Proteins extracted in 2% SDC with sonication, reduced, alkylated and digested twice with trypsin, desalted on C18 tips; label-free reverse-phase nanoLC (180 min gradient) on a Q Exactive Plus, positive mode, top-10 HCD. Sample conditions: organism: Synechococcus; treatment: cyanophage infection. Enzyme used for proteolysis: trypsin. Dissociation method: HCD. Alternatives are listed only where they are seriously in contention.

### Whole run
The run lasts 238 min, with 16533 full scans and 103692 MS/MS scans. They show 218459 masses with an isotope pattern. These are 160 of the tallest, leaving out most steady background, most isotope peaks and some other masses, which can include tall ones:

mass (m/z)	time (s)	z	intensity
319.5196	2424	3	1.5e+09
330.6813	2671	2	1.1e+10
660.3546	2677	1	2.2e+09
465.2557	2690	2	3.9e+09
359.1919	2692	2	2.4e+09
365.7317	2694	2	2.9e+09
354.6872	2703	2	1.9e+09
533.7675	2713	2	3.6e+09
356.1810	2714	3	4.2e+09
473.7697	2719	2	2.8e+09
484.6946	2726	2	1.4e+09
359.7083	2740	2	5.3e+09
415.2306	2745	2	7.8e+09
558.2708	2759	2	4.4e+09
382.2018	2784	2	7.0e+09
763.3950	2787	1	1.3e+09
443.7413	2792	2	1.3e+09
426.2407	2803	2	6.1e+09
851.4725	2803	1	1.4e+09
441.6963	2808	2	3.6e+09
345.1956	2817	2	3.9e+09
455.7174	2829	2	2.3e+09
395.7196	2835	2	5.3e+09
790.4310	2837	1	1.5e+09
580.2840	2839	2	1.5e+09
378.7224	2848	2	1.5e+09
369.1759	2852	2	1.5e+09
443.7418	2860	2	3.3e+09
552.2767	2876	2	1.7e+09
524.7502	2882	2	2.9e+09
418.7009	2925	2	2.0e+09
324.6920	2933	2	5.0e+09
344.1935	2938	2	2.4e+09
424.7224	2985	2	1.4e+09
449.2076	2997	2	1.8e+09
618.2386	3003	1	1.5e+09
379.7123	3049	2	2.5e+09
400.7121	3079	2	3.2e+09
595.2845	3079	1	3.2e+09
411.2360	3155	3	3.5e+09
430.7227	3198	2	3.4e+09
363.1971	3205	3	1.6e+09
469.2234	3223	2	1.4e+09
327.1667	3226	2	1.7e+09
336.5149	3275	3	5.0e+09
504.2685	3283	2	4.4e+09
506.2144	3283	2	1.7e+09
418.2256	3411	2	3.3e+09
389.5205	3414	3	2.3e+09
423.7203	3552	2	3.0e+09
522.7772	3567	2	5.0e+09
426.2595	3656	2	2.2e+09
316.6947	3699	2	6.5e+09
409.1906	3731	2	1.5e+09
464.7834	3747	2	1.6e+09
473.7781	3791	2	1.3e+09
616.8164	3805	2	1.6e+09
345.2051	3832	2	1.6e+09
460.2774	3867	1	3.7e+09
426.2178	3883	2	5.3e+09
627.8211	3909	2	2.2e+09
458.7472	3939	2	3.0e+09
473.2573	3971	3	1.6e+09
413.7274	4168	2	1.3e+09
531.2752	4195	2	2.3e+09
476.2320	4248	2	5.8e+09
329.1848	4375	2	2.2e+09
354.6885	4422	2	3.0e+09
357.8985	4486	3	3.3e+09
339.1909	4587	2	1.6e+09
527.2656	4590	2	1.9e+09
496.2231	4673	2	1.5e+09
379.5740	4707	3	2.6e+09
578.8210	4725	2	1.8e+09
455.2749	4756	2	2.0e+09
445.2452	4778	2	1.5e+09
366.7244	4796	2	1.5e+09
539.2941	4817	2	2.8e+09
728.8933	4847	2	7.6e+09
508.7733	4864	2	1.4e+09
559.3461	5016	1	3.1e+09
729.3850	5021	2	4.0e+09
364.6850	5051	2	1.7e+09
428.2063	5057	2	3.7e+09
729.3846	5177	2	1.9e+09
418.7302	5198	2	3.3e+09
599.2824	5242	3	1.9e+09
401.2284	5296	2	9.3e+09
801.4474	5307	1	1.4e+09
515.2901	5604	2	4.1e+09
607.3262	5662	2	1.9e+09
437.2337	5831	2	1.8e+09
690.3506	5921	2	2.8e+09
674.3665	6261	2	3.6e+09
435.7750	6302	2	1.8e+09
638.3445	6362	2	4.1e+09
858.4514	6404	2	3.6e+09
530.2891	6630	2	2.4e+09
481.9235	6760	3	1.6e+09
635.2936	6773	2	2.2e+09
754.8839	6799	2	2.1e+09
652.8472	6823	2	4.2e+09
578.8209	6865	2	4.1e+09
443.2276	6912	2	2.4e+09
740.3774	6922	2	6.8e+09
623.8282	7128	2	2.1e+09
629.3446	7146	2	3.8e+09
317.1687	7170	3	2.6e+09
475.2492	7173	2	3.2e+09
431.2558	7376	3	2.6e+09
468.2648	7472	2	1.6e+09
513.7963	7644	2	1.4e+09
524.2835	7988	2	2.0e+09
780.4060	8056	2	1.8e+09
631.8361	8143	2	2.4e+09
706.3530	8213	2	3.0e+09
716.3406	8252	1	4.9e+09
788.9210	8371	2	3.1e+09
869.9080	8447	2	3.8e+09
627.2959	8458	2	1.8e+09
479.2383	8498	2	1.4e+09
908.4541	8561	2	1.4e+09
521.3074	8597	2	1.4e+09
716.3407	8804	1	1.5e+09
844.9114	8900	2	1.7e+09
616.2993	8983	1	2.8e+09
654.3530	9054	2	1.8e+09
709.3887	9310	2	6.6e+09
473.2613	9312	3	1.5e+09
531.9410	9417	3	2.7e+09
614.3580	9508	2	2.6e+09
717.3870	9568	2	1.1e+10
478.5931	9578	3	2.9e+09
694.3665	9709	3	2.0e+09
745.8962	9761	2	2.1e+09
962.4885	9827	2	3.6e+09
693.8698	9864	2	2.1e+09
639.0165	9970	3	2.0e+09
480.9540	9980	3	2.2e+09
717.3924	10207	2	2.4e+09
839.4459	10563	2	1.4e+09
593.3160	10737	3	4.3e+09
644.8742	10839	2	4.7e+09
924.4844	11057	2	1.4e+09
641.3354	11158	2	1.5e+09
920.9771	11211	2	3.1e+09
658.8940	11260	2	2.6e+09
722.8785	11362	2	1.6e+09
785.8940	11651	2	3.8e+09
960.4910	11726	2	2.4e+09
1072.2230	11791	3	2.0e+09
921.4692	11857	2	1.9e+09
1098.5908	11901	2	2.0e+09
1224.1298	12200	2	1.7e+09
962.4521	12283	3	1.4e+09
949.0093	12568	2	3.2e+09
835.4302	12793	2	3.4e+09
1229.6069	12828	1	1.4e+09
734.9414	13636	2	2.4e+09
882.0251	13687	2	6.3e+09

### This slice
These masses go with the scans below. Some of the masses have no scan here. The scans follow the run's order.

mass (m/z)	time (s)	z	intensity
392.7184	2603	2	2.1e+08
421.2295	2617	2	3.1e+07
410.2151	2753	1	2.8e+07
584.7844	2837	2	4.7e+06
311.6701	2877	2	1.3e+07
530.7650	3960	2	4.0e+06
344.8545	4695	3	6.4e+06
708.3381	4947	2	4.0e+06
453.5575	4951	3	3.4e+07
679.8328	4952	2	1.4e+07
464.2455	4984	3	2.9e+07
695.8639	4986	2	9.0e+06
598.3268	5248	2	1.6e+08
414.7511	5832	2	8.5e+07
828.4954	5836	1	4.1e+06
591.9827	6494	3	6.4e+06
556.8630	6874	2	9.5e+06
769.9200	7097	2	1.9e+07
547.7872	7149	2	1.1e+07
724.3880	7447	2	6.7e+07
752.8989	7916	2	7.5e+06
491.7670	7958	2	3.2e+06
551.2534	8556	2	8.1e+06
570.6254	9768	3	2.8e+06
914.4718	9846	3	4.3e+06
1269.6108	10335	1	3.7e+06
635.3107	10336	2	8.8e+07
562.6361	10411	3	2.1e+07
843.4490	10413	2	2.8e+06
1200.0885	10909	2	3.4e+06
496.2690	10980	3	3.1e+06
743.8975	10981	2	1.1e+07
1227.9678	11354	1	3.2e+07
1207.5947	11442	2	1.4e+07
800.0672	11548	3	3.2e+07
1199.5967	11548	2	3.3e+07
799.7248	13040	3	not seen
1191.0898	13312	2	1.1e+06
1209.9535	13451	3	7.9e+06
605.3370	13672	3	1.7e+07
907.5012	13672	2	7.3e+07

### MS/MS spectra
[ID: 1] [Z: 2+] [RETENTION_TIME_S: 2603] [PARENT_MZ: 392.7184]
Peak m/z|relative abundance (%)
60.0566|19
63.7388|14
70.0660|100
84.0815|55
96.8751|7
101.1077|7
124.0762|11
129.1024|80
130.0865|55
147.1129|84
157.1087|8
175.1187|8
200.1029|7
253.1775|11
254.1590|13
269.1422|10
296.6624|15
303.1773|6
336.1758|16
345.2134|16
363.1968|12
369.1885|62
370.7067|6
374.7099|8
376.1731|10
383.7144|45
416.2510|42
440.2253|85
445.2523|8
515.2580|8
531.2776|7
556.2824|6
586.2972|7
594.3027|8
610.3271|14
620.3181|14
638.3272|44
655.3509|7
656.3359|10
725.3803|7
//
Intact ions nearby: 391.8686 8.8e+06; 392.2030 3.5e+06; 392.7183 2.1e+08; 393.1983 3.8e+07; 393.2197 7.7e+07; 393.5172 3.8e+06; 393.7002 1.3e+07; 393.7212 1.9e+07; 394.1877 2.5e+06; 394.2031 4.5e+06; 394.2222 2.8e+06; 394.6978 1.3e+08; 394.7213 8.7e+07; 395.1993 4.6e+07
Best hit: RPDAPTK
Probability correct: 99%
Assigned peaks: imm. P = 70.0660 | b4 = 440.2253 | y1 = 147.1129 | y1-H2O = 129.1024 | b3 = 369.1885 | imm. K-NH3 = 84.0815 | y1-NH3 = 130.0865 | precursor-H2O(2+) = 383.7144 | b6 = 638.3272 | y4 = 416.2510 | y3 = 345.2134 | b6-H2O = 620.3181 | a6 = 610.3271 | b2 = 254.1590 | b5(2+) = 269.1422 | y5 = 531.2776 | imm. K = 101.1077

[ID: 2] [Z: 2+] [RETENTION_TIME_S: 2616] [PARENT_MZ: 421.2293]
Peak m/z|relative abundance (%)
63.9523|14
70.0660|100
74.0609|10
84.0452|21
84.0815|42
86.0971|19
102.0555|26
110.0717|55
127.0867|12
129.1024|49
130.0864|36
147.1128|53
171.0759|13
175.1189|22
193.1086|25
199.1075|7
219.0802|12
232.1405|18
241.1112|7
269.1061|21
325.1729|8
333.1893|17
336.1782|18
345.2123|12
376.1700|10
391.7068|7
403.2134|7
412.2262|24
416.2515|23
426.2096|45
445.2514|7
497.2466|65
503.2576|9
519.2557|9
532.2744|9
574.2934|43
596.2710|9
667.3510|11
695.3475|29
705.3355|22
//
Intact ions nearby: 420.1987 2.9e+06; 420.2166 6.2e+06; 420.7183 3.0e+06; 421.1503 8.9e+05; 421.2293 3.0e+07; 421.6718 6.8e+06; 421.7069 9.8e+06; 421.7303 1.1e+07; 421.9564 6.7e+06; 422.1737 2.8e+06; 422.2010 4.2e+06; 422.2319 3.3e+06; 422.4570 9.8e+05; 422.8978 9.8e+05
Best hit: (+57.02)-RPDAPTK
Probability correct: 30%
Other candidates: RPD(+57.02)APTK (confidence 10%); something unlisted (confidence 60%)
Assigned peaks (first sequence): imm. P = 70.0660 | b4 = 497.2466 | y1 = 147.1128 | y1-H2O = 129.1024 | b3 = 426.2096 | imm. K-NH3 = 84.0815 | y1-NH3 = 130.0864 | b6 = 695.3475 | precursor-H2O(2+) = 412.2262 | y4 = 416.2515 | y3 = 345.2123 | a6 = 667.3510 | imm. T = 74.0609 | internal PT = 199.1075

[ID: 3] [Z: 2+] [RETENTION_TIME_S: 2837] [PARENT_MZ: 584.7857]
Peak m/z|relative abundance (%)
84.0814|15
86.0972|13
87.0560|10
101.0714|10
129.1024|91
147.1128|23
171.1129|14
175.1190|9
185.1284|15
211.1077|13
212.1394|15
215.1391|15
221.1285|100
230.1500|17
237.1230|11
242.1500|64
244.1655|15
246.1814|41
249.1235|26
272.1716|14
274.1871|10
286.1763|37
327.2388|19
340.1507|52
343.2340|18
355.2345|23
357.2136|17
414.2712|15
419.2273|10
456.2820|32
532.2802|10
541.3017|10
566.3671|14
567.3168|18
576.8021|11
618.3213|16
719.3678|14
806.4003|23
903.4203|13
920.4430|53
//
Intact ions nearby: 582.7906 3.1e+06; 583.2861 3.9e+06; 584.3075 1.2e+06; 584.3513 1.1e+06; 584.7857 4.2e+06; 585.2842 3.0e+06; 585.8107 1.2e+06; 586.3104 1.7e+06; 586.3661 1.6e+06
Best hit: TFNSTAQGSQK
Probability correct: 99%
Assigned peaks: a2 = 221.1285 | y1-H2O = 129.1024 | y9 = 920.4430 | b2 = 249.1235 | y8 = 806.4003 | y1 = 147.1128 | y6 = 618.3213 | imm. K-NH3 = 84.0814 | y7 = 719.3678 | y9-NH3 = 903.4203 | y4 = 419.2273 | imm. N = 87.0560 | imm. Q = 101.0714

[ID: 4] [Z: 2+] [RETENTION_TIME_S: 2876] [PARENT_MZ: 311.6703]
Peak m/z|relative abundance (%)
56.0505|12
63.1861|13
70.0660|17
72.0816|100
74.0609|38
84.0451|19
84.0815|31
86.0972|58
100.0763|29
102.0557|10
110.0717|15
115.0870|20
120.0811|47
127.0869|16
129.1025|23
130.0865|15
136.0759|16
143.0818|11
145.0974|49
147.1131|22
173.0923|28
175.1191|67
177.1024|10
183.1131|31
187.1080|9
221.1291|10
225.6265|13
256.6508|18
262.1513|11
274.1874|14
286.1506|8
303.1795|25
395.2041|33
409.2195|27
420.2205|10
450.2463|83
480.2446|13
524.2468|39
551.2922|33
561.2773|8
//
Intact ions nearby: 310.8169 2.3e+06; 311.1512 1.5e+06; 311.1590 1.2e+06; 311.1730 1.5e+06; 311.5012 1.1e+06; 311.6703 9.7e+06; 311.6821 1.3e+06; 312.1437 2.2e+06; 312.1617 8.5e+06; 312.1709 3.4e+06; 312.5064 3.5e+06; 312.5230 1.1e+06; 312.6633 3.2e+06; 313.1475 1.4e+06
Best hit: no confident match

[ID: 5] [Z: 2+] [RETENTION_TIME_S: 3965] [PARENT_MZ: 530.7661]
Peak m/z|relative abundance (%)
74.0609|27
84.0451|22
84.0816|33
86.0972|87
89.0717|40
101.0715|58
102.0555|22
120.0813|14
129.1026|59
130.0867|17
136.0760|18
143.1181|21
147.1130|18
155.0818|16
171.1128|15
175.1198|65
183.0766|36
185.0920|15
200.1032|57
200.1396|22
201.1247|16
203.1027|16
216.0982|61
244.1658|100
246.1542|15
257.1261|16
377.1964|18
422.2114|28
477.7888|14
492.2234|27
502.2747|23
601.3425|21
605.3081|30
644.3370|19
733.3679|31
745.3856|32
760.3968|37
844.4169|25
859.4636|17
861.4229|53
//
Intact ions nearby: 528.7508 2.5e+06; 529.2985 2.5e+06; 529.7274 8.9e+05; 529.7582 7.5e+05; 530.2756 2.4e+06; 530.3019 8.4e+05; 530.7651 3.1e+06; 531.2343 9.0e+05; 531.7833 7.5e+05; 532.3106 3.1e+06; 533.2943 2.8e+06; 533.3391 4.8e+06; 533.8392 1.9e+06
Best hit: AQQQLN(+0.98)MAR
Probability correct: 99%
Assigned peaks: imm. L/I = 86.0972 | y1 = 175.1198 | imm. Q = 101.0715 | b2 = 200.1032 | y7 = 861.4229 | b2-NH3 = 183.0766 | y6 = 733.3679 | y5 = 605.3081 | y4 = 492.2234 | imm. Q-NH3 = 84.0451 | y3 = 377.1964 | y2 = 246.1542

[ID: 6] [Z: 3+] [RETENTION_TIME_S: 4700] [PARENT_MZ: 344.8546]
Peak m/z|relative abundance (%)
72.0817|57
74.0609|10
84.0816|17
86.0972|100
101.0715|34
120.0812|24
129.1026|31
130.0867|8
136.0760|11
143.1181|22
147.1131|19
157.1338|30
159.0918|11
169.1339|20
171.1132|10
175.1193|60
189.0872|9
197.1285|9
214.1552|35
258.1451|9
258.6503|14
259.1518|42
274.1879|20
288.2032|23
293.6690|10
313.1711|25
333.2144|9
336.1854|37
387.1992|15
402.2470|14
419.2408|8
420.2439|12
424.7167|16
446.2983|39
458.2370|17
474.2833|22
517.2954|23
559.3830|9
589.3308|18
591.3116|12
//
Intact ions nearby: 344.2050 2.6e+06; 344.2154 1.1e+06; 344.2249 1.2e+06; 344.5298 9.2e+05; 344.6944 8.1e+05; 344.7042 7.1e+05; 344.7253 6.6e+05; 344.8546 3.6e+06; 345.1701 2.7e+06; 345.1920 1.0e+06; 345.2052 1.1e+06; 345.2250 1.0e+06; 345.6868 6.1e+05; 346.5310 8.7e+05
Best hit: ALFDKAPDR
Probability correct: 99%
Assigned peaks: imm. L/I = 86.0972 | y1 = 175.1193 | a2 = 157.1338 | imm. F = 120.0812 | imm. K-NH3 = 84.0816 | y4 = 458.2370 | y7(2+) = 424.7167 | y3 = 387.1992 | y5(2+) = 293.6690

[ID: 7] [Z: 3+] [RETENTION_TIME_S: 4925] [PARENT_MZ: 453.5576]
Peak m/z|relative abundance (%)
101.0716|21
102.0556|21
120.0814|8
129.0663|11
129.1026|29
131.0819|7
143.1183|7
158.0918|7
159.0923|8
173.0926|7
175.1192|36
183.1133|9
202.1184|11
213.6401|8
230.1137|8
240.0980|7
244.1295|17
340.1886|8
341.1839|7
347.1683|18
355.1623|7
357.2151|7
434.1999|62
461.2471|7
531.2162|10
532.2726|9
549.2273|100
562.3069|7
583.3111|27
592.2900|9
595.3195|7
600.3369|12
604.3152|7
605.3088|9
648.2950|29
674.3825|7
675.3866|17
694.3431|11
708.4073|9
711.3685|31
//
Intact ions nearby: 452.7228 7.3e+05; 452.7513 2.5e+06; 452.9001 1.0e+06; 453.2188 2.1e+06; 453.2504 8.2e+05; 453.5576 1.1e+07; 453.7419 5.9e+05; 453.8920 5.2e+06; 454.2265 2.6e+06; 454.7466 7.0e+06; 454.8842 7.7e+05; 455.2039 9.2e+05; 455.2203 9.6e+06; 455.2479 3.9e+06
Best hit: KDPLEQVDSGDR
Probability correct: 99%
Assigned peaks: y5 = 549.2273 | y4 = 434.1999 | y1 = 175.1192 | b6 = 711.3685 | y6 = 648.2950 | b5 = 583.3111 | imm. Q = 101.0716 | imm. E = 102.0556 | y3 = 347.1683 | b2 = 244.1295 | b6-NH3 = 694.3431 | y5-H2O = 531.2162 | internal PLE = 340.1886 | b3 = 341.1839 | y1-NH3 = 158.0918

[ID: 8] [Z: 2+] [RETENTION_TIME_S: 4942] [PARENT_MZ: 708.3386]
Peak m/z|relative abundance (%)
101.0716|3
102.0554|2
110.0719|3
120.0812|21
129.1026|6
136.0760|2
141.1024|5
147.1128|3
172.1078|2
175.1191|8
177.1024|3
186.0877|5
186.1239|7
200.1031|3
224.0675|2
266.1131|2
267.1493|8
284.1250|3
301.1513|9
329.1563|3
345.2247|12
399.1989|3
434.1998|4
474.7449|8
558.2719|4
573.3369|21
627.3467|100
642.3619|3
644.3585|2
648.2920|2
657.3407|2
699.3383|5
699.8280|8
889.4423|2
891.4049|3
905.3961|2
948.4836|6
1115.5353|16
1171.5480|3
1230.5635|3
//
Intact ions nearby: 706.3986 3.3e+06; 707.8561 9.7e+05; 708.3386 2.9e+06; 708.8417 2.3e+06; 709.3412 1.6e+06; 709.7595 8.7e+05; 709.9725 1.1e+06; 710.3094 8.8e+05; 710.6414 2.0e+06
Relative to scan 7, this peptide measures about 57.01 Da heavier. The peaks in common include scan 7's y1, y4 and y6.
Best hit: K(+57.02)DPLEQVDSGDR
Probability correct: 50%
Other candidates: (+57.02)-KDPLEQVDSGDR (confidence 35%)
Assigned peaks (first sequence): y10 = 1115.5353 | b2 = 301.1513 | y1 = 175.1191 | precursor-NH3(2+) = 699.8280 | precursor-H2O(2+) = 699.3383 | y4 = 434.1998 | y10(2+) = 558.2719 | b2-NH3 = 284.1250 | imm. Q = 101.0716 | y3-H2O = 329.1563 | y11 = 1230.5635 | imm. E = 102.0554 | y6 = 648.2920 | y8 = 905.3961

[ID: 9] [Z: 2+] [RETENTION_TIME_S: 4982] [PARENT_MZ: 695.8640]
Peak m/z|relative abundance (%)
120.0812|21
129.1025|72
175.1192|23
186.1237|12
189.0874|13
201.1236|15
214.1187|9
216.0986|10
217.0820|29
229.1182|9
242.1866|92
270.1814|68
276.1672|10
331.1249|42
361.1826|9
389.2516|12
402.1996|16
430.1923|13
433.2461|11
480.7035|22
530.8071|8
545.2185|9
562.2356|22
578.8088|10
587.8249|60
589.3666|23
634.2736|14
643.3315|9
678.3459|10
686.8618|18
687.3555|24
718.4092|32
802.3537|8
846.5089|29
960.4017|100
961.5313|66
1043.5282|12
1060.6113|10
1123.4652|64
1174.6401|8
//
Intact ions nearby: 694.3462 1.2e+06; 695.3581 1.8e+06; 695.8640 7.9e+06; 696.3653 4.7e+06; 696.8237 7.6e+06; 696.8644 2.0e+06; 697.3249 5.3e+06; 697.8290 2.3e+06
Best hit: SENVDKESLLTR
Probability correct: 99%
Assigned peaks: y8 = 961.5313 | y10(2+) = 587.8249 | b3 = 331.1249 | y6 = 718.4092 | y7 = 846.5089 | b2 = 217.0820 | precursor-NH3(2+) = 687.3555 | y5 = 589.3666 | y1 = 175.1192 | precursor-H2O(2+) = 686.8618 | a4 = 402.1996 | internal SL = 201.1236 | b4 = 430.1923 | a2 = 189.0874 | internal NV-CO = 186.1237 | y3 = 389.2516 | y9 = 1060.6113 | y2 = 276.1672 | b5 = 545.2185 | internal NV = 214.1187 | y9(2+) = 530.8071 | b7 = 802.3537 | y10 = 1174.6401

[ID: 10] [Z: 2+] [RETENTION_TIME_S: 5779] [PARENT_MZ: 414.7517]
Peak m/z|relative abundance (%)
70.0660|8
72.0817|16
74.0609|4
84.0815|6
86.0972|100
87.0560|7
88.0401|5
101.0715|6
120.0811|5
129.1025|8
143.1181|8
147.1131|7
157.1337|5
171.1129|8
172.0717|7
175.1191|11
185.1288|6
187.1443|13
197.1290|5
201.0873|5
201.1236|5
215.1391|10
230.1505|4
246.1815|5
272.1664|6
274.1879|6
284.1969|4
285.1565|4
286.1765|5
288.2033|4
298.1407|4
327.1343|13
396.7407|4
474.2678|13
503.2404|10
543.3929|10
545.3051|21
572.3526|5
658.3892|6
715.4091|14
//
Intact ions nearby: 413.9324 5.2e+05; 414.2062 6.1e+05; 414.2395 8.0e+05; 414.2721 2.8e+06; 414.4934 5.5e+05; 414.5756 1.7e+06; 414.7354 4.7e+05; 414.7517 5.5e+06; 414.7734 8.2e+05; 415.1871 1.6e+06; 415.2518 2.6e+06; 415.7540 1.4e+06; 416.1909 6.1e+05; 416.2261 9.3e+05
Best hit: LGLAAEVR
Probability correct: 99%
Assigned peaks: imm. L/I = 86.0972 | y5 = 545.3051 | imm. V = 72.0817 | y7 = 715.4091 | y4 = 474.2678 | y1 = 175.1191 | b2 = 171.1129 | a2 = 143.1181 | y2 = 274.1879 | y6 = 658.3892 | internal LA = 185.1288 | internal LA-CO = 157.1337 | internal AE = 201.0873 | b3 = 284.1969

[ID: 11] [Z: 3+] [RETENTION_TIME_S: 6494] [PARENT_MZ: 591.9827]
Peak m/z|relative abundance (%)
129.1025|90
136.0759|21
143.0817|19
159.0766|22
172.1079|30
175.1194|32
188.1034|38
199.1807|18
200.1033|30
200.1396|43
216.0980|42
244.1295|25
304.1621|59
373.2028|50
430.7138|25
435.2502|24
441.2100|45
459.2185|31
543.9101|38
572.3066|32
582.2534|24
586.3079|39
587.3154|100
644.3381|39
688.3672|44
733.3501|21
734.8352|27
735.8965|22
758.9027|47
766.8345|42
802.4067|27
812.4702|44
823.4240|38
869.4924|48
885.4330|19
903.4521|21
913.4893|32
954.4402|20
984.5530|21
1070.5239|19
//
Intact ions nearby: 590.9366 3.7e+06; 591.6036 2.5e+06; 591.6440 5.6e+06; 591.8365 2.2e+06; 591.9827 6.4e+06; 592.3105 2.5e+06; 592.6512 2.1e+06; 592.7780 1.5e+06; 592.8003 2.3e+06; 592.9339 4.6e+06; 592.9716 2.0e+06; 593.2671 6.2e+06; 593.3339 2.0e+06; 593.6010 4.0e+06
Best hit: KETSELLIN(+0.98)GIRDER
Probability correct: 95%
Assigned peaks: y2 = 304.1621 | y6(2+) = 373.2028 | y13(2+) = 758.9027 | y5 = 688.3672 | precursor-NH3(3+) = 586.3079 | y14(2+) = 823.4240 | y1 = 175.1194 | y7(2+) = 430.7138 | b13(2+) = 735.8965

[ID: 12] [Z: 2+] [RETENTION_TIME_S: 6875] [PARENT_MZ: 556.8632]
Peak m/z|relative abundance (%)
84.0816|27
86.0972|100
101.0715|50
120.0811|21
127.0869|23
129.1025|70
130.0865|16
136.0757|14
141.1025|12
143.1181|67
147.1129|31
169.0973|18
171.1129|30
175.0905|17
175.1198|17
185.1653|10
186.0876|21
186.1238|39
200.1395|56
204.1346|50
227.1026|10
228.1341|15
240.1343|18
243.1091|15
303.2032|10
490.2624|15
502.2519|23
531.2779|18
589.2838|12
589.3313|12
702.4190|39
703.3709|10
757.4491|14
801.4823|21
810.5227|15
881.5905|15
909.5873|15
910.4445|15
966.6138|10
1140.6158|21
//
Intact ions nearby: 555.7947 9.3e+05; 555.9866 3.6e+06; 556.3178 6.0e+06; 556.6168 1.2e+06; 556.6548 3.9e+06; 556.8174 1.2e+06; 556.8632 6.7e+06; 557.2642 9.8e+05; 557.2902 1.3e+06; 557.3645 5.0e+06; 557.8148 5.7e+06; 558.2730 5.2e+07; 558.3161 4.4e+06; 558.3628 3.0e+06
Best hit: RLIALVGSVGK
Probability correct: 90%
Assigned peaks: imm. L/I = 86.0972 | y1-H2O = 129.1025 | y2 = 204.1346 | y2-H2O = 186.1238 | y1 = 147.1129 | imm. K-NH3 = 84.0816 | y1-NH3 = 130.0865 | b9 = 909.5873 | b8 = 810.5227 | a9 = 881.5905 | b10 = 966.6138 | y3 = 303.2032

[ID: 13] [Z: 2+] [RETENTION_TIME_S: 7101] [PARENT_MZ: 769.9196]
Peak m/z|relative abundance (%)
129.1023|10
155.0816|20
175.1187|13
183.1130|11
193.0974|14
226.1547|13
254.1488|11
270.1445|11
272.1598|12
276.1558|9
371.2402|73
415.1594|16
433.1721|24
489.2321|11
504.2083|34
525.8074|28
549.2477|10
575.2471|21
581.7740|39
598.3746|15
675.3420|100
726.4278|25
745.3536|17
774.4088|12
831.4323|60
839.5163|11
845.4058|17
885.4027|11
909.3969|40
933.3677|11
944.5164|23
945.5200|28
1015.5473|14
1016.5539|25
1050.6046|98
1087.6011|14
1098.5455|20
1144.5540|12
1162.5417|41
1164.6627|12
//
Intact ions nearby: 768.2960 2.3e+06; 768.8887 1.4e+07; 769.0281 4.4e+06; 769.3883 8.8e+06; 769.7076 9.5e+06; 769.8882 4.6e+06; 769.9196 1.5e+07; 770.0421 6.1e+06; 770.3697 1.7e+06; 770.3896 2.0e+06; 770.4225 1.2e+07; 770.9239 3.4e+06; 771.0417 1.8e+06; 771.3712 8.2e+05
Best hit: LSSSNPNLQNIPVR
Probability correct: 99%
Assigned peaks: y9 = 1050.6046 | y3 = 371.2402 | y9(2+) = 525.8074 | y6 = 726.4278 | y5 = 598.3746 | y1 = 175.1187 | y10 = 1164.6627 | b5 = 489.2321 | b3-H2O = 270.1445 | b2-H2O = 183.1130 | y7 = 839.5163
Further peaks fit a co-eluting peptide: LGTPSAAM(+15.99)TGIQPGVGGVM(+15.99)TGDEK, charge 3, m/z 769.37; its peaks: b3 = 272.1598 | y2 = 276.1558 | b8 = 745.3536 | y9 = 909.3969 | y12 = 1162.5417

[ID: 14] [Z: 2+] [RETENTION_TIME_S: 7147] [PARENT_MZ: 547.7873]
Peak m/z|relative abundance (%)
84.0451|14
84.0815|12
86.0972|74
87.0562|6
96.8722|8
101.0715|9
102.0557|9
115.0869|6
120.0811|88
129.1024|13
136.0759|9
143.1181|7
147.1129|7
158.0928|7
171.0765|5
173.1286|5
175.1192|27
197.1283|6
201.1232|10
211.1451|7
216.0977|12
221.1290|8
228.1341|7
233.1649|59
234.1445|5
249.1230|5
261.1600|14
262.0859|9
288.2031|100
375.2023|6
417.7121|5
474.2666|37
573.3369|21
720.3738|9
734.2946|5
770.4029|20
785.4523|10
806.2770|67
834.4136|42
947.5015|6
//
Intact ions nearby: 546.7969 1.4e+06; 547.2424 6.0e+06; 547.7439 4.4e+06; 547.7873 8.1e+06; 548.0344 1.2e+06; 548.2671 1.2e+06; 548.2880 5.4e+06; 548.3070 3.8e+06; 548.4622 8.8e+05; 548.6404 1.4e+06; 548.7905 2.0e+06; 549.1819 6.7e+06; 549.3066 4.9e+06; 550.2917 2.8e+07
Best hit: FLNM(+15.99)VGLER
Probability correct: 99%
Assigned peaks: imm. F = 120.0811 | imm. L/I = 86.0972 | a2 = 233.1649 | y7 = 834.4136 | y4 = 474.2666 | y1 = 175.1192 | y5 = 573.3369 | imm. E-H2O = 84.0451 | b2 = 261.1600 | y6 = 720.3738 | imm. E = 102.0557 | internal NM(+15.99) = 262.0859 | internal LN = 228.1341 | y1-NH3 = 158.0928 | b3 = 375.2023 | imm. N = 87.0562 | y8 = 947.5015 | y7(2+) = 417.7121

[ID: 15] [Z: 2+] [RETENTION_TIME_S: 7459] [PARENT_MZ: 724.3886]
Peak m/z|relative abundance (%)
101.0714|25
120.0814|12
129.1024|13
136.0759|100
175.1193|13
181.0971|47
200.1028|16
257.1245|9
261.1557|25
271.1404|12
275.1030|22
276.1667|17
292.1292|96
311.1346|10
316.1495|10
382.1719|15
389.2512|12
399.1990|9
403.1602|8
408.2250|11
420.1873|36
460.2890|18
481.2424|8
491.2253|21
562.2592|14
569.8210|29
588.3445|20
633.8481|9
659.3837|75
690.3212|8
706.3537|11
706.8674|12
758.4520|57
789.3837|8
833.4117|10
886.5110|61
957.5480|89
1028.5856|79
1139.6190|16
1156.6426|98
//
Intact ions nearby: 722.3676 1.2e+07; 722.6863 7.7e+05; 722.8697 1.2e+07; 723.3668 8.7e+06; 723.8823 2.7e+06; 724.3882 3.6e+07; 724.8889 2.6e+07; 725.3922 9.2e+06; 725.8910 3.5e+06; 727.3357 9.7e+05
Best hit: YQQAAQVAQALTR
Probability correct: 99%
Assigned peaks: imm. Y = 136.0759 | y11 = 1156.6426 | b2 = 292.1292 | y9 = 957.5480 | y10 = 1028.5856 | y6 = 659.3837 | y8 = 886.5110 | y7 = 758.4520 | b3 = 420.1873 | y11-H2O(2+) = 569.8210 | imm. Q = 101.0714 | b2-NH3 = 275.1030 | b4 = 491.2253 | y5 = 588.3445 | y4 = 460.2890 | y2 = 276.1667 | internal QA = 200.1028 | y11-NH3 = 1139.6190 | b5 = 562.2592 | y1 = 175.1193 | y3 = 389.2512 | internal QAA = 271.1404 | y12-H2O(2+) = 633.8481 | internal QQAA = 399.1990 | internal QQ = 257.1245 | b6 = 690.3212 | b7 = 789.3837 | b3-NH3 = 403.1602

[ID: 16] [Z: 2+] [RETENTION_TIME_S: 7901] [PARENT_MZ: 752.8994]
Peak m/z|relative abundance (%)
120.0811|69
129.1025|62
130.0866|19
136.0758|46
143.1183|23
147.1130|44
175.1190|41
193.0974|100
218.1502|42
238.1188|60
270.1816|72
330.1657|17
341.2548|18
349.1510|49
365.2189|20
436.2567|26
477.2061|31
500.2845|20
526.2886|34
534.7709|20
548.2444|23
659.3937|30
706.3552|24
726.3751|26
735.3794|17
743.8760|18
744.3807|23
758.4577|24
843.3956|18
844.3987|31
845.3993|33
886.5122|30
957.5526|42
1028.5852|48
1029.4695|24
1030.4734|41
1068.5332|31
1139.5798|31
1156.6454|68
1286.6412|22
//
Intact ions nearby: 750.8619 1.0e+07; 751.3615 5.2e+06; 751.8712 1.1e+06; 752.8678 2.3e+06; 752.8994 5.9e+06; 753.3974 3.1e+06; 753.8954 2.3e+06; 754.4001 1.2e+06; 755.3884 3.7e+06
Relative to scan 15, this peptide measures about 57.02 Da heavier. Shared peaks include scan 15's y1, y6, y7, y8, y9, y10 and y11. Moved by the same mass: that scan's b2 to 349.1510, b3 to 477.2061, b4 to 548.2444.
Best hit: (+57.02)-YQQAAQVAQALTR
Probability correct: 70%
Other candidates: something unlisted (confidence 30%)
Assigned peaks: a1 = 193.0974 | y11 = 1156.6454 | b2 = 349.1510 | y10 = 1028.5852 | imm. Y = 136.0758 | y9 = 957.5526 | y1 = 175.1190 | b3 = 477.2061 | y8 = 886.5122 | y6 = 659.3937 | y7 = 758.4577 | precursor-NH3(2+) = 744.3807 | b4 = 548.2444

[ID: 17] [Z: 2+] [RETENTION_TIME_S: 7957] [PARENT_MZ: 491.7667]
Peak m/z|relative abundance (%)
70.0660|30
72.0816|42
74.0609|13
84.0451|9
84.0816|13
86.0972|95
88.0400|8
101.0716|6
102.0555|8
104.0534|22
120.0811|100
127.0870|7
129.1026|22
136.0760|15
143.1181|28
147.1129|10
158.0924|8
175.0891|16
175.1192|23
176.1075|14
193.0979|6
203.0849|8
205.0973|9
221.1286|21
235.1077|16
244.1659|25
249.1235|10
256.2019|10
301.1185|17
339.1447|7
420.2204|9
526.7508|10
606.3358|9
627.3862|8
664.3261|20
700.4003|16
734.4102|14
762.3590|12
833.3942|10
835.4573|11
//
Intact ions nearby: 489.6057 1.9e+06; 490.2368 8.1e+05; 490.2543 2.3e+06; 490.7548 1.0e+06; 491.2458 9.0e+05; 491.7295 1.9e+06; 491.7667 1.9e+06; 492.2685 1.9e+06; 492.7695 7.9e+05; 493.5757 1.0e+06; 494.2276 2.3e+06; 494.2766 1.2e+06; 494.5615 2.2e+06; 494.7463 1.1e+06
Best hit: FTETFLPK
Probability correct: 50%
Other candidates: something unlisted (confidence 50%)
Assigned peaks: imm. F = 120.0811 | imm. L/I = 86.0972 | imm. P = 70.0660 | y2 = 244.1659 | y1-H2O = 129.1026 | a2 = 221.1286 | y6 = 734.4102 | imm. K-NH3 = 84.0816 | imm. T = 74.0609 | y7 = 835.4573 | y1 = 147.1129 | b2 = 249.1235 | imm. E-H2O = 84.0451 | imm. E = 102.0555

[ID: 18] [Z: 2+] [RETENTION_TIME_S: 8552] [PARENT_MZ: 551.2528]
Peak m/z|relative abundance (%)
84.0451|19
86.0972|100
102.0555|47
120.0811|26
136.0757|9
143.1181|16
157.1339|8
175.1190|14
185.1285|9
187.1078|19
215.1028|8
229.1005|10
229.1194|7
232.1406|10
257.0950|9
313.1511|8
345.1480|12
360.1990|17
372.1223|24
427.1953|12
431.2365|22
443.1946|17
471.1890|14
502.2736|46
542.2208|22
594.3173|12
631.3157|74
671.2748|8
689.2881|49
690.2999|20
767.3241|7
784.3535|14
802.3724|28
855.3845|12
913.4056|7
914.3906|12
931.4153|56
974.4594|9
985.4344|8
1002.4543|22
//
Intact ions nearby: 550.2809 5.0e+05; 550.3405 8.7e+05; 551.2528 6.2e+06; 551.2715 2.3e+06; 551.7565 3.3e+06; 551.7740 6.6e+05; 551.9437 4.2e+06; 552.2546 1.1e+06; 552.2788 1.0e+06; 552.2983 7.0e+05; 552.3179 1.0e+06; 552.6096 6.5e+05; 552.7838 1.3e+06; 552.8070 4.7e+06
Best hit: C(+39.99)IDVEAAANR
Probability correct: 75%
Other candidates: something unlisted (confidence 25%)
Assigned peaks: imm. L/I = 86.0972 | y6 = 631.3157 | imm. E = 102.0555 | y5 = 502.2736 | b3 = 372.1223 | y4 = 431.2365 | imm. E-H2O = 84.0451 | internal DV-CO = 187.1078 | y3 = 360.1990 | a4 = 443.1946 | b4 = 471.1890 | y1 = 175.1190 | a2 = 229.1005 | b2 = 257.0950 | internal DV = 215.1028 | b6 = 671.2748 | internal ID = 229.1194

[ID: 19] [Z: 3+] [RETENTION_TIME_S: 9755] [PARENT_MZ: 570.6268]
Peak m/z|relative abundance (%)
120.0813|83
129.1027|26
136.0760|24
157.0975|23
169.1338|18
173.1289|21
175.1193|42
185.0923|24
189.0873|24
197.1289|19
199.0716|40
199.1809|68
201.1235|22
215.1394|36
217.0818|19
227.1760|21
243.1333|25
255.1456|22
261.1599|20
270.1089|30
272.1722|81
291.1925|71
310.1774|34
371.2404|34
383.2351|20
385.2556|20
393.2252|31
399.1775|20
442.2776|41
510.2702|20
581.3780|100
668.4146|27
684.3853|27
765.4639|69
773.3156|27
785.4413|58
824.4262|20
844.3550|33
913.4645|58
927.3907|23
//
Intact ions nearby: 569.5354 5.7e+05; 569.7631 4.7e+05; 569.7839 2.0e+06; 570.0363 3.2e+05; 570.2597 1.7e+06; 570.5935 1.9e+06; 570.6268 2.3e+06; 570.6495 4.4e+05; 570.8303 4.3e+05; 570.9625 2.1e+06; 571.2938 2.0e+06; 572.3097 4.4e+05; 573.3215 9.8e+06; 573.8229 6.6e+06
Best hit: (+57.02)-GFHWGMATPSPVLPR
Probability correct: 35%
Other candidates: GFH(+57.02)WGMATPSPVLPR (confidence 30%); something unlisted (confidence 35%)
Assigned peaks (first sequence): y5 = 581.3780 | imm. F = 120.0813 | y2 = 272.1722 | y5(2+) = 291.1925 | y7 = 765.4639 | y1 = 175.1193 | b7 = 844.3550 | y6 = 668.4146 | b6 = 773.3156 | internal PS = 185.0923 | b8-H2O = 927.3907 | internal PS-CO = 157.0975 | y2-NH3 = 255.1456 | y7(2+) = 383.2351 | y3 = 385.2556 | b3 = 399.1775 | internal PV = 197.1289 | internal PV-CO = 169.1338

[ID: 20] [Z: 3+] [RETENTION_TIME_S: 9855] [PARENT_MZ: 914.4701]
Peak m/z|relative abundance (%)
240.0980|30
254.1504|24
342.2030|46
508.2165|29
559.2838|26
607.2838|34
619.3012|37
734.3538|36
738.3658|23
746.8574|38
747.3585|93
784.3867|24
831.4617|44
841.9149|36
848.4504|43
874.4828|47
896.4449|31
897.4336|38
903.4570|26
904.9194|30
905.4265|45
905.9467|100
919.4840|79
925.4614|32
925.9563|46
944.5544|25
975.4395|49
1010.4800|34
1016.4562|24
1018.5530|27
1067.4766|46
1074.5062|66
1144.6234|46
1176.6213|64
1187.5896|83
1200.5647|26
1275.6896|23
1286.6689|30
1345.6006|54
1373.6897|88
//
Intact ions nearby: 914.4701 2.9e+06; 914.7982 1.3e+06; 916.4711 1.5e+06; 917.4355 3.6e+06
Best hit: IKRPESYW(+15.99)FNEVGTVASIDTSGIR
Probability correct: 35%
Other candidates: something unlisted (confidence 65%)
Assigned peaks: y9 = 919.4840 | y12 = 1176.6213 | b7 = 874.4828 | y17-NH3(2+) = 925.9563 | y8 = 848.4504 | y17-H2O(2+) = 925.4614 | y10 = 1018.5530 | y13 = 1275.6896

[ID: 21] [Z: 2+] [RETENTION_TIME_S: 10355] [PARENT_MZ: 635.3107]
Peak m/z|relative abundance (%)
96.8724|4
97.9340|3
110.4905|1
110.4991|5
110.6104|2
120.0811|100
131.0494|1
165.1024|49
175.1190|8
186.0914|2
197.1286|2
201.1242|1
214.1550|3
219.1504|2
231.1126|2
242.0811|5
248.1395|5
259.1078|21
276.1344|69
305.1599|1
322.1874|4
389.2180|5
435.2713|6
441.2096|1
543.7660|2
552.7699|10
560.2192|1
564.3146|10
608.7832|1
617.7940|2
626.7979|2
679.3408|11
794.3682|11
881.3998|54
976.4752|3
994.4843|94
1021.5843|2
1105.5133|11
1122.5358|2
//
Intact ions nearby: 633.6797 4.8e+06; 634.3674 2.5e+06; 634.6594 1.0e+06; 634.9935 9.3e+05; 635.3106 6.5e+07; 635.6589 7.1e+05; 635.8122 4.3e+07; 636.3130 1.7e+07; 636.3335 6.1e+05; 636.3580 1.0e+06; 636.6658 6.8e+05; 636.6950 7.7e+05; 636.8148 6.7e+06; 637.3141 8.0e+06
Best hit: FQLSDDELFR
Probability correct: 99%
Assigned peaks: imm. F = 120.0811 | y8 = 994.4843 | b2 = 276.1344 | y7 = 881.3998 | b2-NH3 = 259.1078 | y9-NH3 = 1105.5133 | y6 = 794.3682 | y5 = 679.3408 | y4 = 564.3146 | y9-H2O(2+) = 552.7699 | y1 = 175.1190 | y3 = 435.2713 | b3 = 389.2180 | a2 = 248.1395 | y2 = 322.1874 | y8-H2O = 976.4752 | precursor-NH3(2+) = 626.7979 | y9 = 1122.5358 | internal LS = 201.1242 | y2-NH3 = 305.1599

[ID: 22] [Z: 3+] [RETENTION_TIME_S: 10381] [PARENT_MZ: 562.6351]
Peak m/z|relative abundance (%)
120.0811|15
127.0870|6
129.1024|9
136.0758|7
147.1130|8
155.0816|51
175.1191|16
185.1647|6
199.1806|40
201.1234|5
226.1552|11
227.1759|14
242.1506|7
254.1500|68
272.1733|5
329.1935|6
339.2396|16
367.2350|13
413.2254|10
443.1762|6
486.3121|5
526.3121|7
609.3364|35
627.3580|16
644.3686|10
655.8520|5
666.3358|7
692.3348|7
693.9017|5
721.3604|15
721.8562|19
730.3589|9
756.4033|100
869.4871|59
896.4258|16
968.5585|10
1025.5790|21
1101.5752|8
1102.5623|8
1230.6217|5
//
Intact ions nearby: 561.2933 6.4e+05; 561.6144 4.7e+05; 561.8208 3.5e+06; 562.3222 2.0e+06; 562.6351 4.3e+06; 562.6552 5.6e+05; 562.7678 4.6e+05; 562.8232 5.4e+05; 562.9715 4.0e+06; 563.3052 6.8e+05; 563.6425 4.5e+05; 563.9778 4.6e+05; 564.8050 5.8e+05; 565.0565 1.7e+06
Best hit: ILQTETMIETLTHR
Probability correct: 99%
Assigned peaks: y6 = 756.4033 | y7 = 869.4871 | a2 = 199.1806 | y12-NH3(2+) = 721.8562 | y1 = 175.1191 | y5 = 627.3580 | y12-H2O(2+) = 721.3604 | b2 = 227.1759 | y3 = 413.2254 | y12(2+) = 730.3589 | y9 = 1101.5752 | internal LQ = 242.1506 | y4 = 526.3121 | y11(2+) = 666.3358 | y10 = 1230.6217

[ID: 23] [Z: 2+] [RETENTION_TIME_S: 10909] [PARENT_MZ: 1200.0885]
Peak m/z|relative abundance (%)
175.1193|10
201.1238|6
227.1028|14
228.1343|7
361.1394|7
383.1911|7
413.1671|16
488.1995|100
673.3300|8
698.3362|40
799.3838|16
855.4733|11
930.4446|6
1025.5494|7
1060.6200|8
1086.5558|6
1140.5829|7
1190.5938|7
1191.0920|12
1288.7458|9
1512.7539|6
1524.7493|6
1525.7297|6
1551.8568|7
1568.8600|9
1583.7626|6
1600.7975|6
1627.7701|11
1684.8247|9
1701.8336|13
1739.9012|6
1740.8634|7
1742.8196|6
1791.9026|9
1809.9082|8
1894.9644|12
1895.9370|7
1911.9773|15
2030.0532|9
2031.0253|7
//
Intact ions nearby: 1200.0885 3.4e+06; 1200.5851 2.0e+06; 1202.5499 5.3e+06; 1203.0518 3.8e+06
Best hit: QSLAMQLN(+0.98)EKLEDVTPLPEGEG
Probability correct: 90%
Assigned peaks: y5 = 488.1995 | y7 = 698.3362 | y8 = 799.3838 | internal PEGE = 413.1671 | b17 = 1911.9773 | internal PE = 227.1028 | b15 = 1701.8336 | precursor-H2O(2+) = 1191.0920 | b17-NH3 = 1894.9644 | y15 = 1627.7701 | b15-NH3 = 1684.8247 | y16 = 1740.8634 | b4-NH3 = 383.1911 | b14-NH3 = 1583.7626 | b14 = 1600.7975 | y14 = 1512.7539 | internal SL = 201.1238

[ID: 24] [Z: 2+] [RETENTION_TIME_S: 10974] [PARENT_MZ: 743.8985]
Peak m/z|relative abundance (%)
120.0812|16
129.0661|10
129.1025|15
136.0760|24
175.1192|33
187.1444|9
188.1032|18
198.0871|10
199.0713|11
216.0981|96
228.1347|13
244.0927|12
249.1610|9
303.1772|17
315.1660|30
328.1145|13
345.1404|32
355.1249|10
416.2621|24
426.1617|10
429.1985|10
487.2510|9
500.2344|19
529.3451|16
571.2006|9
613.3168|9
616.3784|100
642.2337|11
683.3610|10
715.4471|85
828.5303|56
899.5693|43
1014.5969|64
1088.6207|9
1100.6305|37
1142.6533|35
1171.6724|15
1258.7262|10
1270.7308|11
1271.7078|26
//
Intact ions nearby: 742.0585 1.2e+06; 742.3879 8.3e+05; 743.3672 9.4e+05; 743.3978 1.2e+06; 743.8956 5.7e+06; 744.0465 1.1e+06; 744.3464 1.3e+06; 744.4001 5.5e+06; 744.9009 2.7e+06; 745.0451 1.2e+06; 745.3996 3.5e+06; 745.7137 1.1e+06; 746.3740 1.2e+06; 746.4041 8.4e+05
Best hit: TNEQDALVSLLQR
Probability correct: 99%
Assigned peaks: y5 = 616.3784 | b2 = 216.0981 | y6 = 715.4471 | y9 = 1014.5969 | y7 = 828.5303 | y8 = 899.5693 | y10 = 1142.6533 | y1 = 175.1192 | b3 = 345.1404 | y11 = 1271.7078 | y3 = 416.2621 | a2 = 188.1032 | y2 = 303.1772 | y4 = 529.3451 | b3-NH3 = 328.1145 | internal NE = 244.0927 | b6-NH3 = 642.2337 | b2-NH3 = 199.0713 | b2-H2O = 198.0871 | b5-NH3 = 571.2006

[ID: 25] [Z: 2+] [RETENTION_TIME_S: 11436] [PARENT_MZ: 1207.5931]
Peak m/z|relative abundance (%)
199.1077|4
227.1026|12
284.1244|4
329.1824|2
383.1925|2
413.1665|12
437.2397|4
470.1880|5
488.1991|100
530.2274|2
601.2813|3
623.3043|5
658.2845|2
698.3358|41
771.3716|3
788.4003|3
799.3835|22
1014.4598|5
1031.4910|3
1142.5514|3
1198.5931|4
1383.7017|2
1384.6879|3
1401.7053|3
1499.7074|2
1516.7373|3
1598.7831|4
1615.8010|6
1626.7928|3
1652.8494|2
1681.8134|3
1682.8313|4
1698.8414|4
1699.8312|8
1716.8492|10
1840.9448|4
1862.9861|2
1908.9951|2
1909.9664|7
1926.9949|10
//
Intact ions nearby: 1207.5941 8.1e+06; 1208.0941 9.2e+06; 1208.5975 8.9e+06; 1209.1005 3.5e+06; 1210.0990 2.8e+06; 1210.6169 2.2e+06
Against scan 23, this peptide measures about 15.01 Da heavier. The peaks in common include scan 23's y5, y7 and y8. Moved by the same mass: scan 23's b14 to 1615.8010, b15 to 1716.8492, b17 to 1926.9949.
Best hit: QSLAM(+15.99)QLNEKLEDVTPLPEGEG
Probability correct: 90%
Assigned peaks: y5 = 488.1991 | y7 = 698.3358 | y8 = 799.3835 | internal PEGE = 413.1665 | internal PE = 227.1026 | b15 = 1716.8492 | b17 = 1926.9949 | b15-NH3 = 1699.8312 | b17-NH3 = 1909.9664 | b14 = 1615.8010 | b9-NH3 = 1014.4598 | y5-H2O = 470.1880 | internal PLPEGE = 623.3043 | b14-NH3 = 1598.7831 | precursor-H2O(2+) = 1198.5931 | b15-H2O = 1698.8414 | internal PEG = 284.1244 | internal TP = 199.1077 | internal PLPE = 437.2397 | b7-NH3 = 771.3716 | b9 = 1031.4910 | y6 = 601.2813 | b12-NH3 = 1384.6879 | b12 = 1401.7053 | b7 = 788.4003 | y15 = 1626.7928 | b10-NH3 = 1142.5514 | b13 = 1516.7373 | y13 = 1383.7017 | b17-CH4SO = 1862.9861 | b6-NH3 = 658.2845 | b5-NH3 = 530.2274 | b4-NH3 = 383.1925 | b15-CH4SO = 1652.8494 | b13-NH3 = 1499.7074 | b3 = 329.1824

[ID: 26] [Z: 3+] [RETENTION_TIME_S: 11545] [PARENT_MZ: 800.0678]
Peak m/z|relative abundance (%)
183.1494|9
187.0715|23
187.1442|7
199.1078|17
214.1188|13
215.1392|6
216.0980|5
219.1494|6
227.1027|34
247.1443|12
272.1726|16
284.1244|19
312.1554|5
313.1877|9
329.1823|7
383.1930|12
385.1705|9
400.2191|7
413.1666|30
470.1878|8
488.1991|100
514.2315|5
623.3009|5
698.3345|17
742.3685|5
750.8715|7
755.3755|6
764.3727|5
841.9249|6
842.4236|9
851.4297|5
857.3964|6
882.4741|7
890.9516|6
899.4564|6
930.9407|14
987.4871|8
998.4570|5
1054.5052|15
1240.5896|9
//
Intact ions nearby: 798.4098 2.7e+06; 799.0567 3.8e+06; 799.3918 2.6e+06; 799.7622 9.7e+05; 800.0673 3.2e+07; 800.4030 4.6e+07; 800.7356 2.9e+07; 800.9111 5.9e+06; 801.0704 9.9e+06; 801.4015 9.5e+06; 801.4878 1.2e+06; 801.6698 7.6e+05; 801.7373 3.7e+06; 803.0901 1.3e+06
Compared with scan 25, this peptide measures about 15.99 Da lighter. Shared peaks include scan 25's b3, y5 and y7.
Best hit: QSLAMQLNEKLEDVTPLPEGEG
Probability correct: 90%
Assigned peaks: y5 = 488.1991 | internal PE = 227.1027 | internal PEGE = 413.1666 | y2-H2O = 187.0715 | internal PEG = 284.1244 | internal TP = 199.1078 | y7 = 698.3345 | b4-NH3 = 383.1930 | b15-NH3(2+) = 842.4236 | y5-H2O = 470.1878 | b4 = 400.2191 | b3 = 329.1823 | b13(2+) = 750.8715 | b16(2+) = 899.4564 | b15-H2O(2+) = 841.9249 | b16-NH3(2+) = 890.9516 | b7-NH3 = 755.3755 | b2 = 216.0980 | b3-NH3 = 312.1554 | b9-NH3 = 998.4570 | b5-NH3 = 514.2315 | internal PLPEGE = 623.3009

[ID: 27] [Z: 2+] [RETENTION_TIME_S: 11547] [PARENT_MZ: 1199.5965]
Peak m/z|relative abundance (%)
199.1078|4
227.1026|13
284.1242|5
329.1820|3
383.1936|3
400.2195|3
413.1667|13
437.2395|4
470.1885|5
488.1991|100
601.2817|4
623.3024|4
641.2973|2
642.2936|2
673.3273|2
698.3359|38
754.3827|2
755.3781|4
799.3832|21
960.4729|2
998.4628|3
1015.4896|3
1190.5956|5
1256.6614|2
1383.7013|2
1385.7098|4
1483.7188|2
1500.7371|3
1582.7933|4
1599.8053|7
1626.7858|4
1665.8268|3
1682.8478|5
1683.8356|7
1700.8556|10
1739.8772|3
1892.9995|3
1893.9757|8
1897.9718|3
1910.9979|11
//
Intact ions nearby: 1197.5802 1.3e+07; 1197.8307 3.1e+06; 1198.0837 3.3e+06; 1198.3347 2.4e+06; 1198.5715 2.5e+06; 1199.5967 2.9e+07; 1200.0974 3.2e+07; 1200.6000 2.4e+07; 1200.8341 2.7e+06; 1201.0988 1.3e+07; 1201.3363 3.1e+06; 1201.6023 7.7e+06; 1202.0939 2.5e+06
The same neutral mass as scan 26, in a different charge state and at about the same time. Recurring here: that scan's b3, b4, y5 and y7.
Best hit: QSLAMQLNEKLEDVTPLPEGEG
Probability correct: 99%
Assigned peaks: y5 = 488.1991 | y7 = 698.3359 | y8 = 799.3832 | internal PEGE = 413.1667 | internal PE = 227.1026 | b17 = 1910.9979 | b15 = 1700.8556 | b17-NH3 = 1893.9757 | b15-NH3 = 1683.8356 | b14 = 1599.8053 | precursor-H2O(2+) = 1190.5956 | internal PEG = 284.1242 | b15-H2O = 1682.8478 | y5-H2O = 470.1885 | internal PLPEGE = 623.3024 | internal PLPE = 437.2395 | internal TP = 199.1078 | y6 = 601.2817 | b12 = 1385.7098 | y15 = 1626.7858 | b7-NH3 = 755.3781 | b4-NH3 = 383.1936 | b9-NH3 = 998.4628 | b4 = 400.2195 | b3 = 329.1820 | y16 = 1739.8772 | b9 = 1015.4896 | b13 = 1500.7371 | b6-NH3 = 642.2936 | y13 = 1383.7013 | b11 = 1256.6614 | b13-NH3 = 1483.7188

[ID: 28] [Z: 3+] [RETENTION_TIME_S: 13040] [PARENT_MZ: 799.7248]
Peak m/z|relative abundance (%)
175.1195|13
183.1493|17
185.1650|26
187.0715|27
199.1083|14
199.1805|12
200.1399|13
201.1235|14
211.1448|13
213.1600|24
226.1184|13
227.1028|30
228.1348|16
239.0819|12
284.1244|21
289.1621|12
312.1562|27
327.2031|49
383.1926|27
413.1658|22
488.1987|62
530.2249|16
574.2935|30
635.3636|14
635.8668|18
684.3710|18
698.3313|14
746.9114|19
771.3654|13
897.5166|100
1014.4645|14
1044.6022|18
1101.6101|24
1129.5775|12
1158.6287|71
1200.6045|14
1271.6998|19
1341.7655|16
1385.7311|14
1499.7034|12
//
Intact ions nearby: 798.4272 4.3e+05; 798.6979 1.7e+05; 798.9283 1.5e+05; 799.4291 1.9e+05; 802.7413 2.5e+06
Relative to scan 25, this peptide measures about 17.02 Da lighter. The peaks in common include scan 25's y5 and y7. Shifted by that mass: scan 25's b3 to 312.1562, b7 to 771.3654, b9 to 1014.4645, b13 to 1499.7034.
Best hit: (-17.03)-QSLAM(+15.99)QLNEKLEDVTPLPEGEG
Probability correct: 90%
Assigned peaks: y5 = 488.1987 | y2-H2O = 187.0715 | b3 = 312.1562 | b4 = 383.1926 | internal PEGE = 413.1658 | internal PEG = 284.1244 | b5 = 530.2249 | b9 = 1014.4645 | y7 = 698.3313 | b7 = 771.3654 | b13 = 1499.7034

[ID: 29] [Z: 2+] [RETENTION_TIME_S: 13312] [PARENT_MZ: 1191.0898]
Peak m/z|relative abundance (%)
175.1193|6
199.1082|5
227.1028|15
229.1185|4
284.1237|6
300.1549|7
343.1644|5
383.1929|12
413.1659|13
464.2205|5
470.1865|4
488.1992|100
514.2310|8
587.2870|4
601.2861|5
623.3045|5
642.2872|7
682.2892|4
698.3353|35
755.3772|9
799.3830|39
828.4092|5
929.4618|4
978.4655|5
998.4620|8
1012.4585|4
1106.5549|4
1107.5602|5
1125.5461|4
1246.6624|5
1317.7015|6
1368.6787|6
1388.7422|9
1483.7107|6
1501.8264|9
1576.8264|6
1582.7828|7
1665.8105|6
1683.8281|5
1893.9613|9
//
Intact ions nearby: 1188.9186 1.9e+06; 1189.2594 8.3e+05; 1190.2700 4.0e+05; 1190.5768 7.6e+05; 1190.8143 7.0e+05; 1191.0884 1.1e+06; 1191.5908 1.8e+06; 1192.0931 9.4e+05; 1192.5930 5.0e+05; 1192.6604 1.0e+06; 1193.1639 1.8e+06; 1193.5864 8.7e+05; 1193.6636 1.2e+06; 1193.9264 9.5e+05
Against scan 28, the neutral mass is about 15.99 Da lighter. The peaks in common include that scan's b4, y5 and y7. Shifted by that mass: that scan's b5 to 514.2310, b7 to 755.3772, b9 to 998.4620, b13 to 1483.7107.
Best hit: (-17.03)-QSLAMQLNEKLEDVTPLPEGEG
Probability correct: 90%
Assigned peaks: y5 = 488.1992 | y8 = 799.3830 | y7 = 698.3353 | internal PE = 227.1028 | internal PEGE = 413.1659 | b4 = 383.1929 | b17 = 1893.9613 | b7 = 755.3772 | b5 = 514.2310 | b9 = 998.4620 | b14 = 1582.7828 | b6 = 642.2872 | b13 = 1483.7107 | b12 = 1368.6787 | b15-H2O = 1665.8105 | internal PEG = 284.1237 | b15 = 1683.8281 | internal TP = 199.1082 | internal PLPEGE = 623.3045 | y6 = 601.2861 | y5-H2O = 470.1865

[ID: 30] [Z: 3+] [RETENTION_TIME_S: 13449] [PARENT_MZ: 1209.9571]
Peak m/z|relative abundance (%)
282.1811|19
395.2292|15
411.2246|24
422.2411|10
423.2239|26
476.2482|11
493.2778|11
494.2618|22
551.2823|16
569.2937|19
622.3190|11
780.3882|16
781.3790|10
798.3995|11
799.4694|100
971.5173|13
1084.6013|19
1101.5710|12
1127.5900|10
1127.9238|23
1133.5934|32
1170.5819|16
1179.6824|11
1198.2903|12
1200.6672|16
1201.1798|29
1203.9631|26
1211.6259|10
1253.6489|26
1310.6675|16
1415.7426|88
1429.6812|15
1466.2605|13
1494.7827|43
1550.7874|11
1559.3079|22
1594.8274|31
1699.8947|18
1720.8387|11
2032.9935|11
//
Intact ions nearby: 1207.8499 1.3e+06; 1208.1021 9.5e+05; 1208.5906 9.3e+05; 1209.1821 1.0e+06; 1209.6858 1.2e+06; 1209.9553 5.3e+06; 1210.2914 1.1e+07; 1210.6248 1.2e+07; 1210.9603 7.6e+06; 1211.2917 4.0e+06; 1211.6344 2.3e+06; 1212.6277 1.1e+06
Best hit: QTPIAEGTPINPALLDLYYKDDDLGDPLLTEAR
Probability correct: 90%
Assigned peaks: y7 = 799.4694 | y25(2+) = 1415.7426 | y27(2+) = 1494.7827 | y31(3+) = 1133.5934 | y29(2+) = 1594.8274 | y22(2+) = 1253.6489 | precursor-H2O(3+) = 1203.9631 | b4-NH3 = 423.2239 | internal PIAE = 411.2246 | y28(2+) = 1559.3079 | b5-NH3 = 494.2618 | internal PIA = 282.1811 | internal PIAEGT = 569.2937 | y10 = 1084.6013 | y31(2+) = 1699.8947 | b8-H2O = 780.3882 | y23(2+) = 1310.6675 | y13 = 1429.6812 | y26(2+) = 1466.2605 | y9 = 971.5173 | b5-H2O = 493.2778 | b8 = 798.3995 | y28-NH3(2+) = 1550.7874 | b6-H2O = 622.3190 | y15 = 1720.8387 | y4 = 476.2482 | b8-NH3 = 781.3790 | b4-H2O = 422.2411

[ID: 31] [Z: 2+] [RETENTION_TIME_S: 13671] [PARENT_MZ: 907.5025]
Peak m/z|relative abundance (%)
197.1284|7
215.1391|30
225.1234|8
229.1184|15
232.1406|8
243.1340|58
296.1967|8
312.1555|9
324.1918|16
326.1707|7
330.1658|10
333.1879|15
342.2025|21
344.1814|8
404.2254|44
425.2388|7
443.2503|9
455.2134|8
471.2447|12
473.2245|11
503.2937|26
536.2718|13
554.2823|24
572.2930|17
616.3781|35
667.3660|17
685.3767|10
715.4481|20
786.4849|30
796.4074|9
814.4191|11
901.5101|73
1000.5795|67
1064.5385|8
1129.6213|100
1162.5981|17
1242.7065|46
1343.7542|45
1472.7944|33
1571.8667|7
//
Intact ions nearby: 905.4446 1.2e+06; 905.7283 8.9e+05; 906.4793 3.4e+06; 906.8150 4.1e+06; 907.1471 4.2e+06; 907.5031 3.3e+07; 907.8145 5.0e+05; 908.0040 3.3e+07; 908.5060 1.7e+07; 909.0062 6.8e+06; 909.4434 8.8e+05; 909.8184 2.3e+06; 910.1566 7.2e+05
Best hit: ELVETLEVDAVLVATGR
Probability correct: 99%
Assigned peaks: y11 = 1129.6213 | y9 = 901.5101 | y10 = 1000.5795 | b2 = 243.1340 | y12 = 1242.7065 | y13 = 1343.7542 | y4 = 404.2254 | y6 = 616.3781 | y14 = 1472.7944 | y8 = 786.4849 | a2 = 215.1391 | y5 = 503.2937 | b5-H2O = 554.2823 | b3 = 342.2025 | y7 = 715.4481 | b6-H2O = 667.3660 | b5 = 572.2930 | b3-H2O = 324.1918 | internal VE = 229.1184 | y3 = 333.1879 | b4 = 471.2447 | internal ETLE = 473.2245 | b7 = 814.4191 | b6 = 685.3767 | internal VET = 330.1658 | b7-H2O = 796.4074 | internal VET-H2O = 312.1555 | a4 = 443.2503 | internal ETL = 344.1814 | y2 = 232.1406 | b2-H2O = 225.1234 | y15 = 1571.8667 | internal ETL-H2O = 326.1707

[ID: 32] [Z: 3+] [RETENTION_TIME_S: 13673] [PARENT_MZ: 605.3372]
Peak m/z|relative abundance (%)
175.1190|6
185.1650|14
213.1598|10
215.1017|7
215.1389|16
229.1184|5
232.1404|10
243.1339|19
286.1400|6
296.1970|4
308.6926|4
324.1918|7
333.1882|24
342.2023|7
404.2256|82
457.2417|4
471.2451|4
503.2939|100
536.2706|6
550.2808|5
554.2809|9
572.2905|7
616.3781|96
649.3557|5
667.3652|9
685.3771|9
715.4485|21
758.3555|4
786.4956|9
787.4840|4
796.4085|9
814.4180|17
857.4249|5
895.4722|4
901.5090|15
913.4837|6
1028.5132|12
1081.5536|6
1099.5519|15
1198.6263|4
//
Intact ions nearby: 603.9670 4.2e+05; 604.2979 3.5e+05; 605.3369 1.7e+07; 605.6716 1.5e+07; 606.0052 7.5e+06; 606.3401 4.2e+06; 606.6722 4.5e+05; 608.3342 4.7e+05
Same neutral mass as scan 31, at another charge and at about the same time. Shared peaks include that scan's b7, y2, y3, y4, y5, y6, y7 and y9.
Best hit: ELVETLEVDAVLVATGR
Probability correct: 99%
Assigned peaks: y5 = 503.2939 | y6 = 616.3781 | y4 = 404.2256 | y3 = 333.1882 | y7 = 715.4485 | b2 = 243.1339 | b7 = 814.4180 | a2 = 215.1389 | y9 = 901.5090 | b10 = 1099.5519 | internal LV-CO = 185.1650 | b9 = 1028.5132 | y2 = 232.1404 | internal LV = 213.1598 | b7-H2O = 796.4085 | b5-H2O = 554.2809 | b6 = 685.3771 | b6-H2O = 667.3652 | b3-H2O = 324.1918 | internal VD = 215.1017 | b5 = 572.2905 | b3 = 342.2023 | b8 = 913.4837 | y1 = 175.1190 | internal VDA = 286.1400 | internal VE = 229.1184 | b8-H2O = 895.4722 | b4 = 471.2451 | b11 = 1198.6263 | y6(2+) = 308.6926

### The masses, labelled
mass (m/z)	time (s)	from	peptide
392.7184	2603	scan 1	RPDAPTK
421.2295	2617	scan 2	(+57.02)-RPDAPTK (only a guess)
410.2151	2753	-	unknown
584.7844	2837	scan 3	TFNSTAQGSQK
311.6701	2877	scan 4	unknown
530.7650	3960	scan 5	AQQQLN(+0.98)MAR
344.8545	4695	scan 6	ALFDKAPDR
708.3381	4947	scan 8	K(+57.02)DPLEQVDSGDR (site uncertain)
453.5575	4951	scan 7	KDPLEQVDSGDR
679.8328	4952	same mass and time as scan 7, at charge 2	KDPLEQVDSGDR
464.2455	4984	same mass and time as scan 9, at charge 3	SENVDKESLLTR
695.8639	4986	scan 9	SENVDKESLLTR
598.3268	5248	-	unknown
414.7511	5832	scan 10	LGLAAEVR
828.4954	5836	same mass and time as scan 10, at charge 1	LGLAAEVR
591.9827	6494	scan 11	KETSELLIN(+0.98)GIRDER
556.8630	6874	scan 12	RLIALVGSVGK
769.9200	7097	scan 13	LSSSNPNLQNIPVR
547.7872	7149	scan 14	FLNM(+15.99)VGLER
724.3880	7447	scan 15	YQQAAQVAQALTR
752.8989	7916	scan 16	(+57.02)-YQQAAQVAQALTR (uncertain)
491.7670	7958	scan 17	FTETFLPK (uncertain)
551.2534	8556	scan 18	C(+39.99)IDVEAAANR (uncertain)
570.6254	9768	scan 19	(+57.02)-GFHWGMATPSPVLPR (only a guess)
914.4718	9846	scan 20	IKRPESYW(+15.99)FNEVGTVASIDTSGIR (only a guess)
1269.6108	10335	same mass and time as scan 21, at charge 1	FQLSDDELFR
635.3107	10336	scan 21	FQLSDDELFR
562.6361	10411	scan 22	ILQTETMIETLTHR
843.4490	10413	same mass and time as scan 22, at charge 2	ILQTETMIETLTHR
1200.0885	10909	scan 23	QSLAMQLN(+0.98)EKLEDVTPLPEGEG
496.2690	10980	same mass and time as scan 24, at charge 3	TNEQDALVSLLQR
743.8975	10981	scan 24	TNEQDALVSLLQR
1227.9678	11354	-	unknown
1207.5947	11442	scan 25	QSLAM(+15.99)QLNEKLEDVTPLPEGEG
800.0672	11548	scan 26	QSLAMQLNEKLEDVTPLPEGEG
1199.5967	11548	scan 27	QSLAMQLNEKLEDVTPLPEGEG
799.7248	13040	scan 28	(-17.03)-QSLAM(+15.99)QLNEKLEDVTPLPEGEG
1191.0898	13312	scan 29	(-17.03)-QSLAMQLNEKLEDVTPLPEGEG
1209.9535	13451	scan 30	QTPIAEGTPINPALLDLYYKDDDLGDPLLTEAR
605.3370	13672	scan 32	ELVETLEVDAVLVATGR
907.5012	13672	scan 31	ELVETLEVDAVLVATGR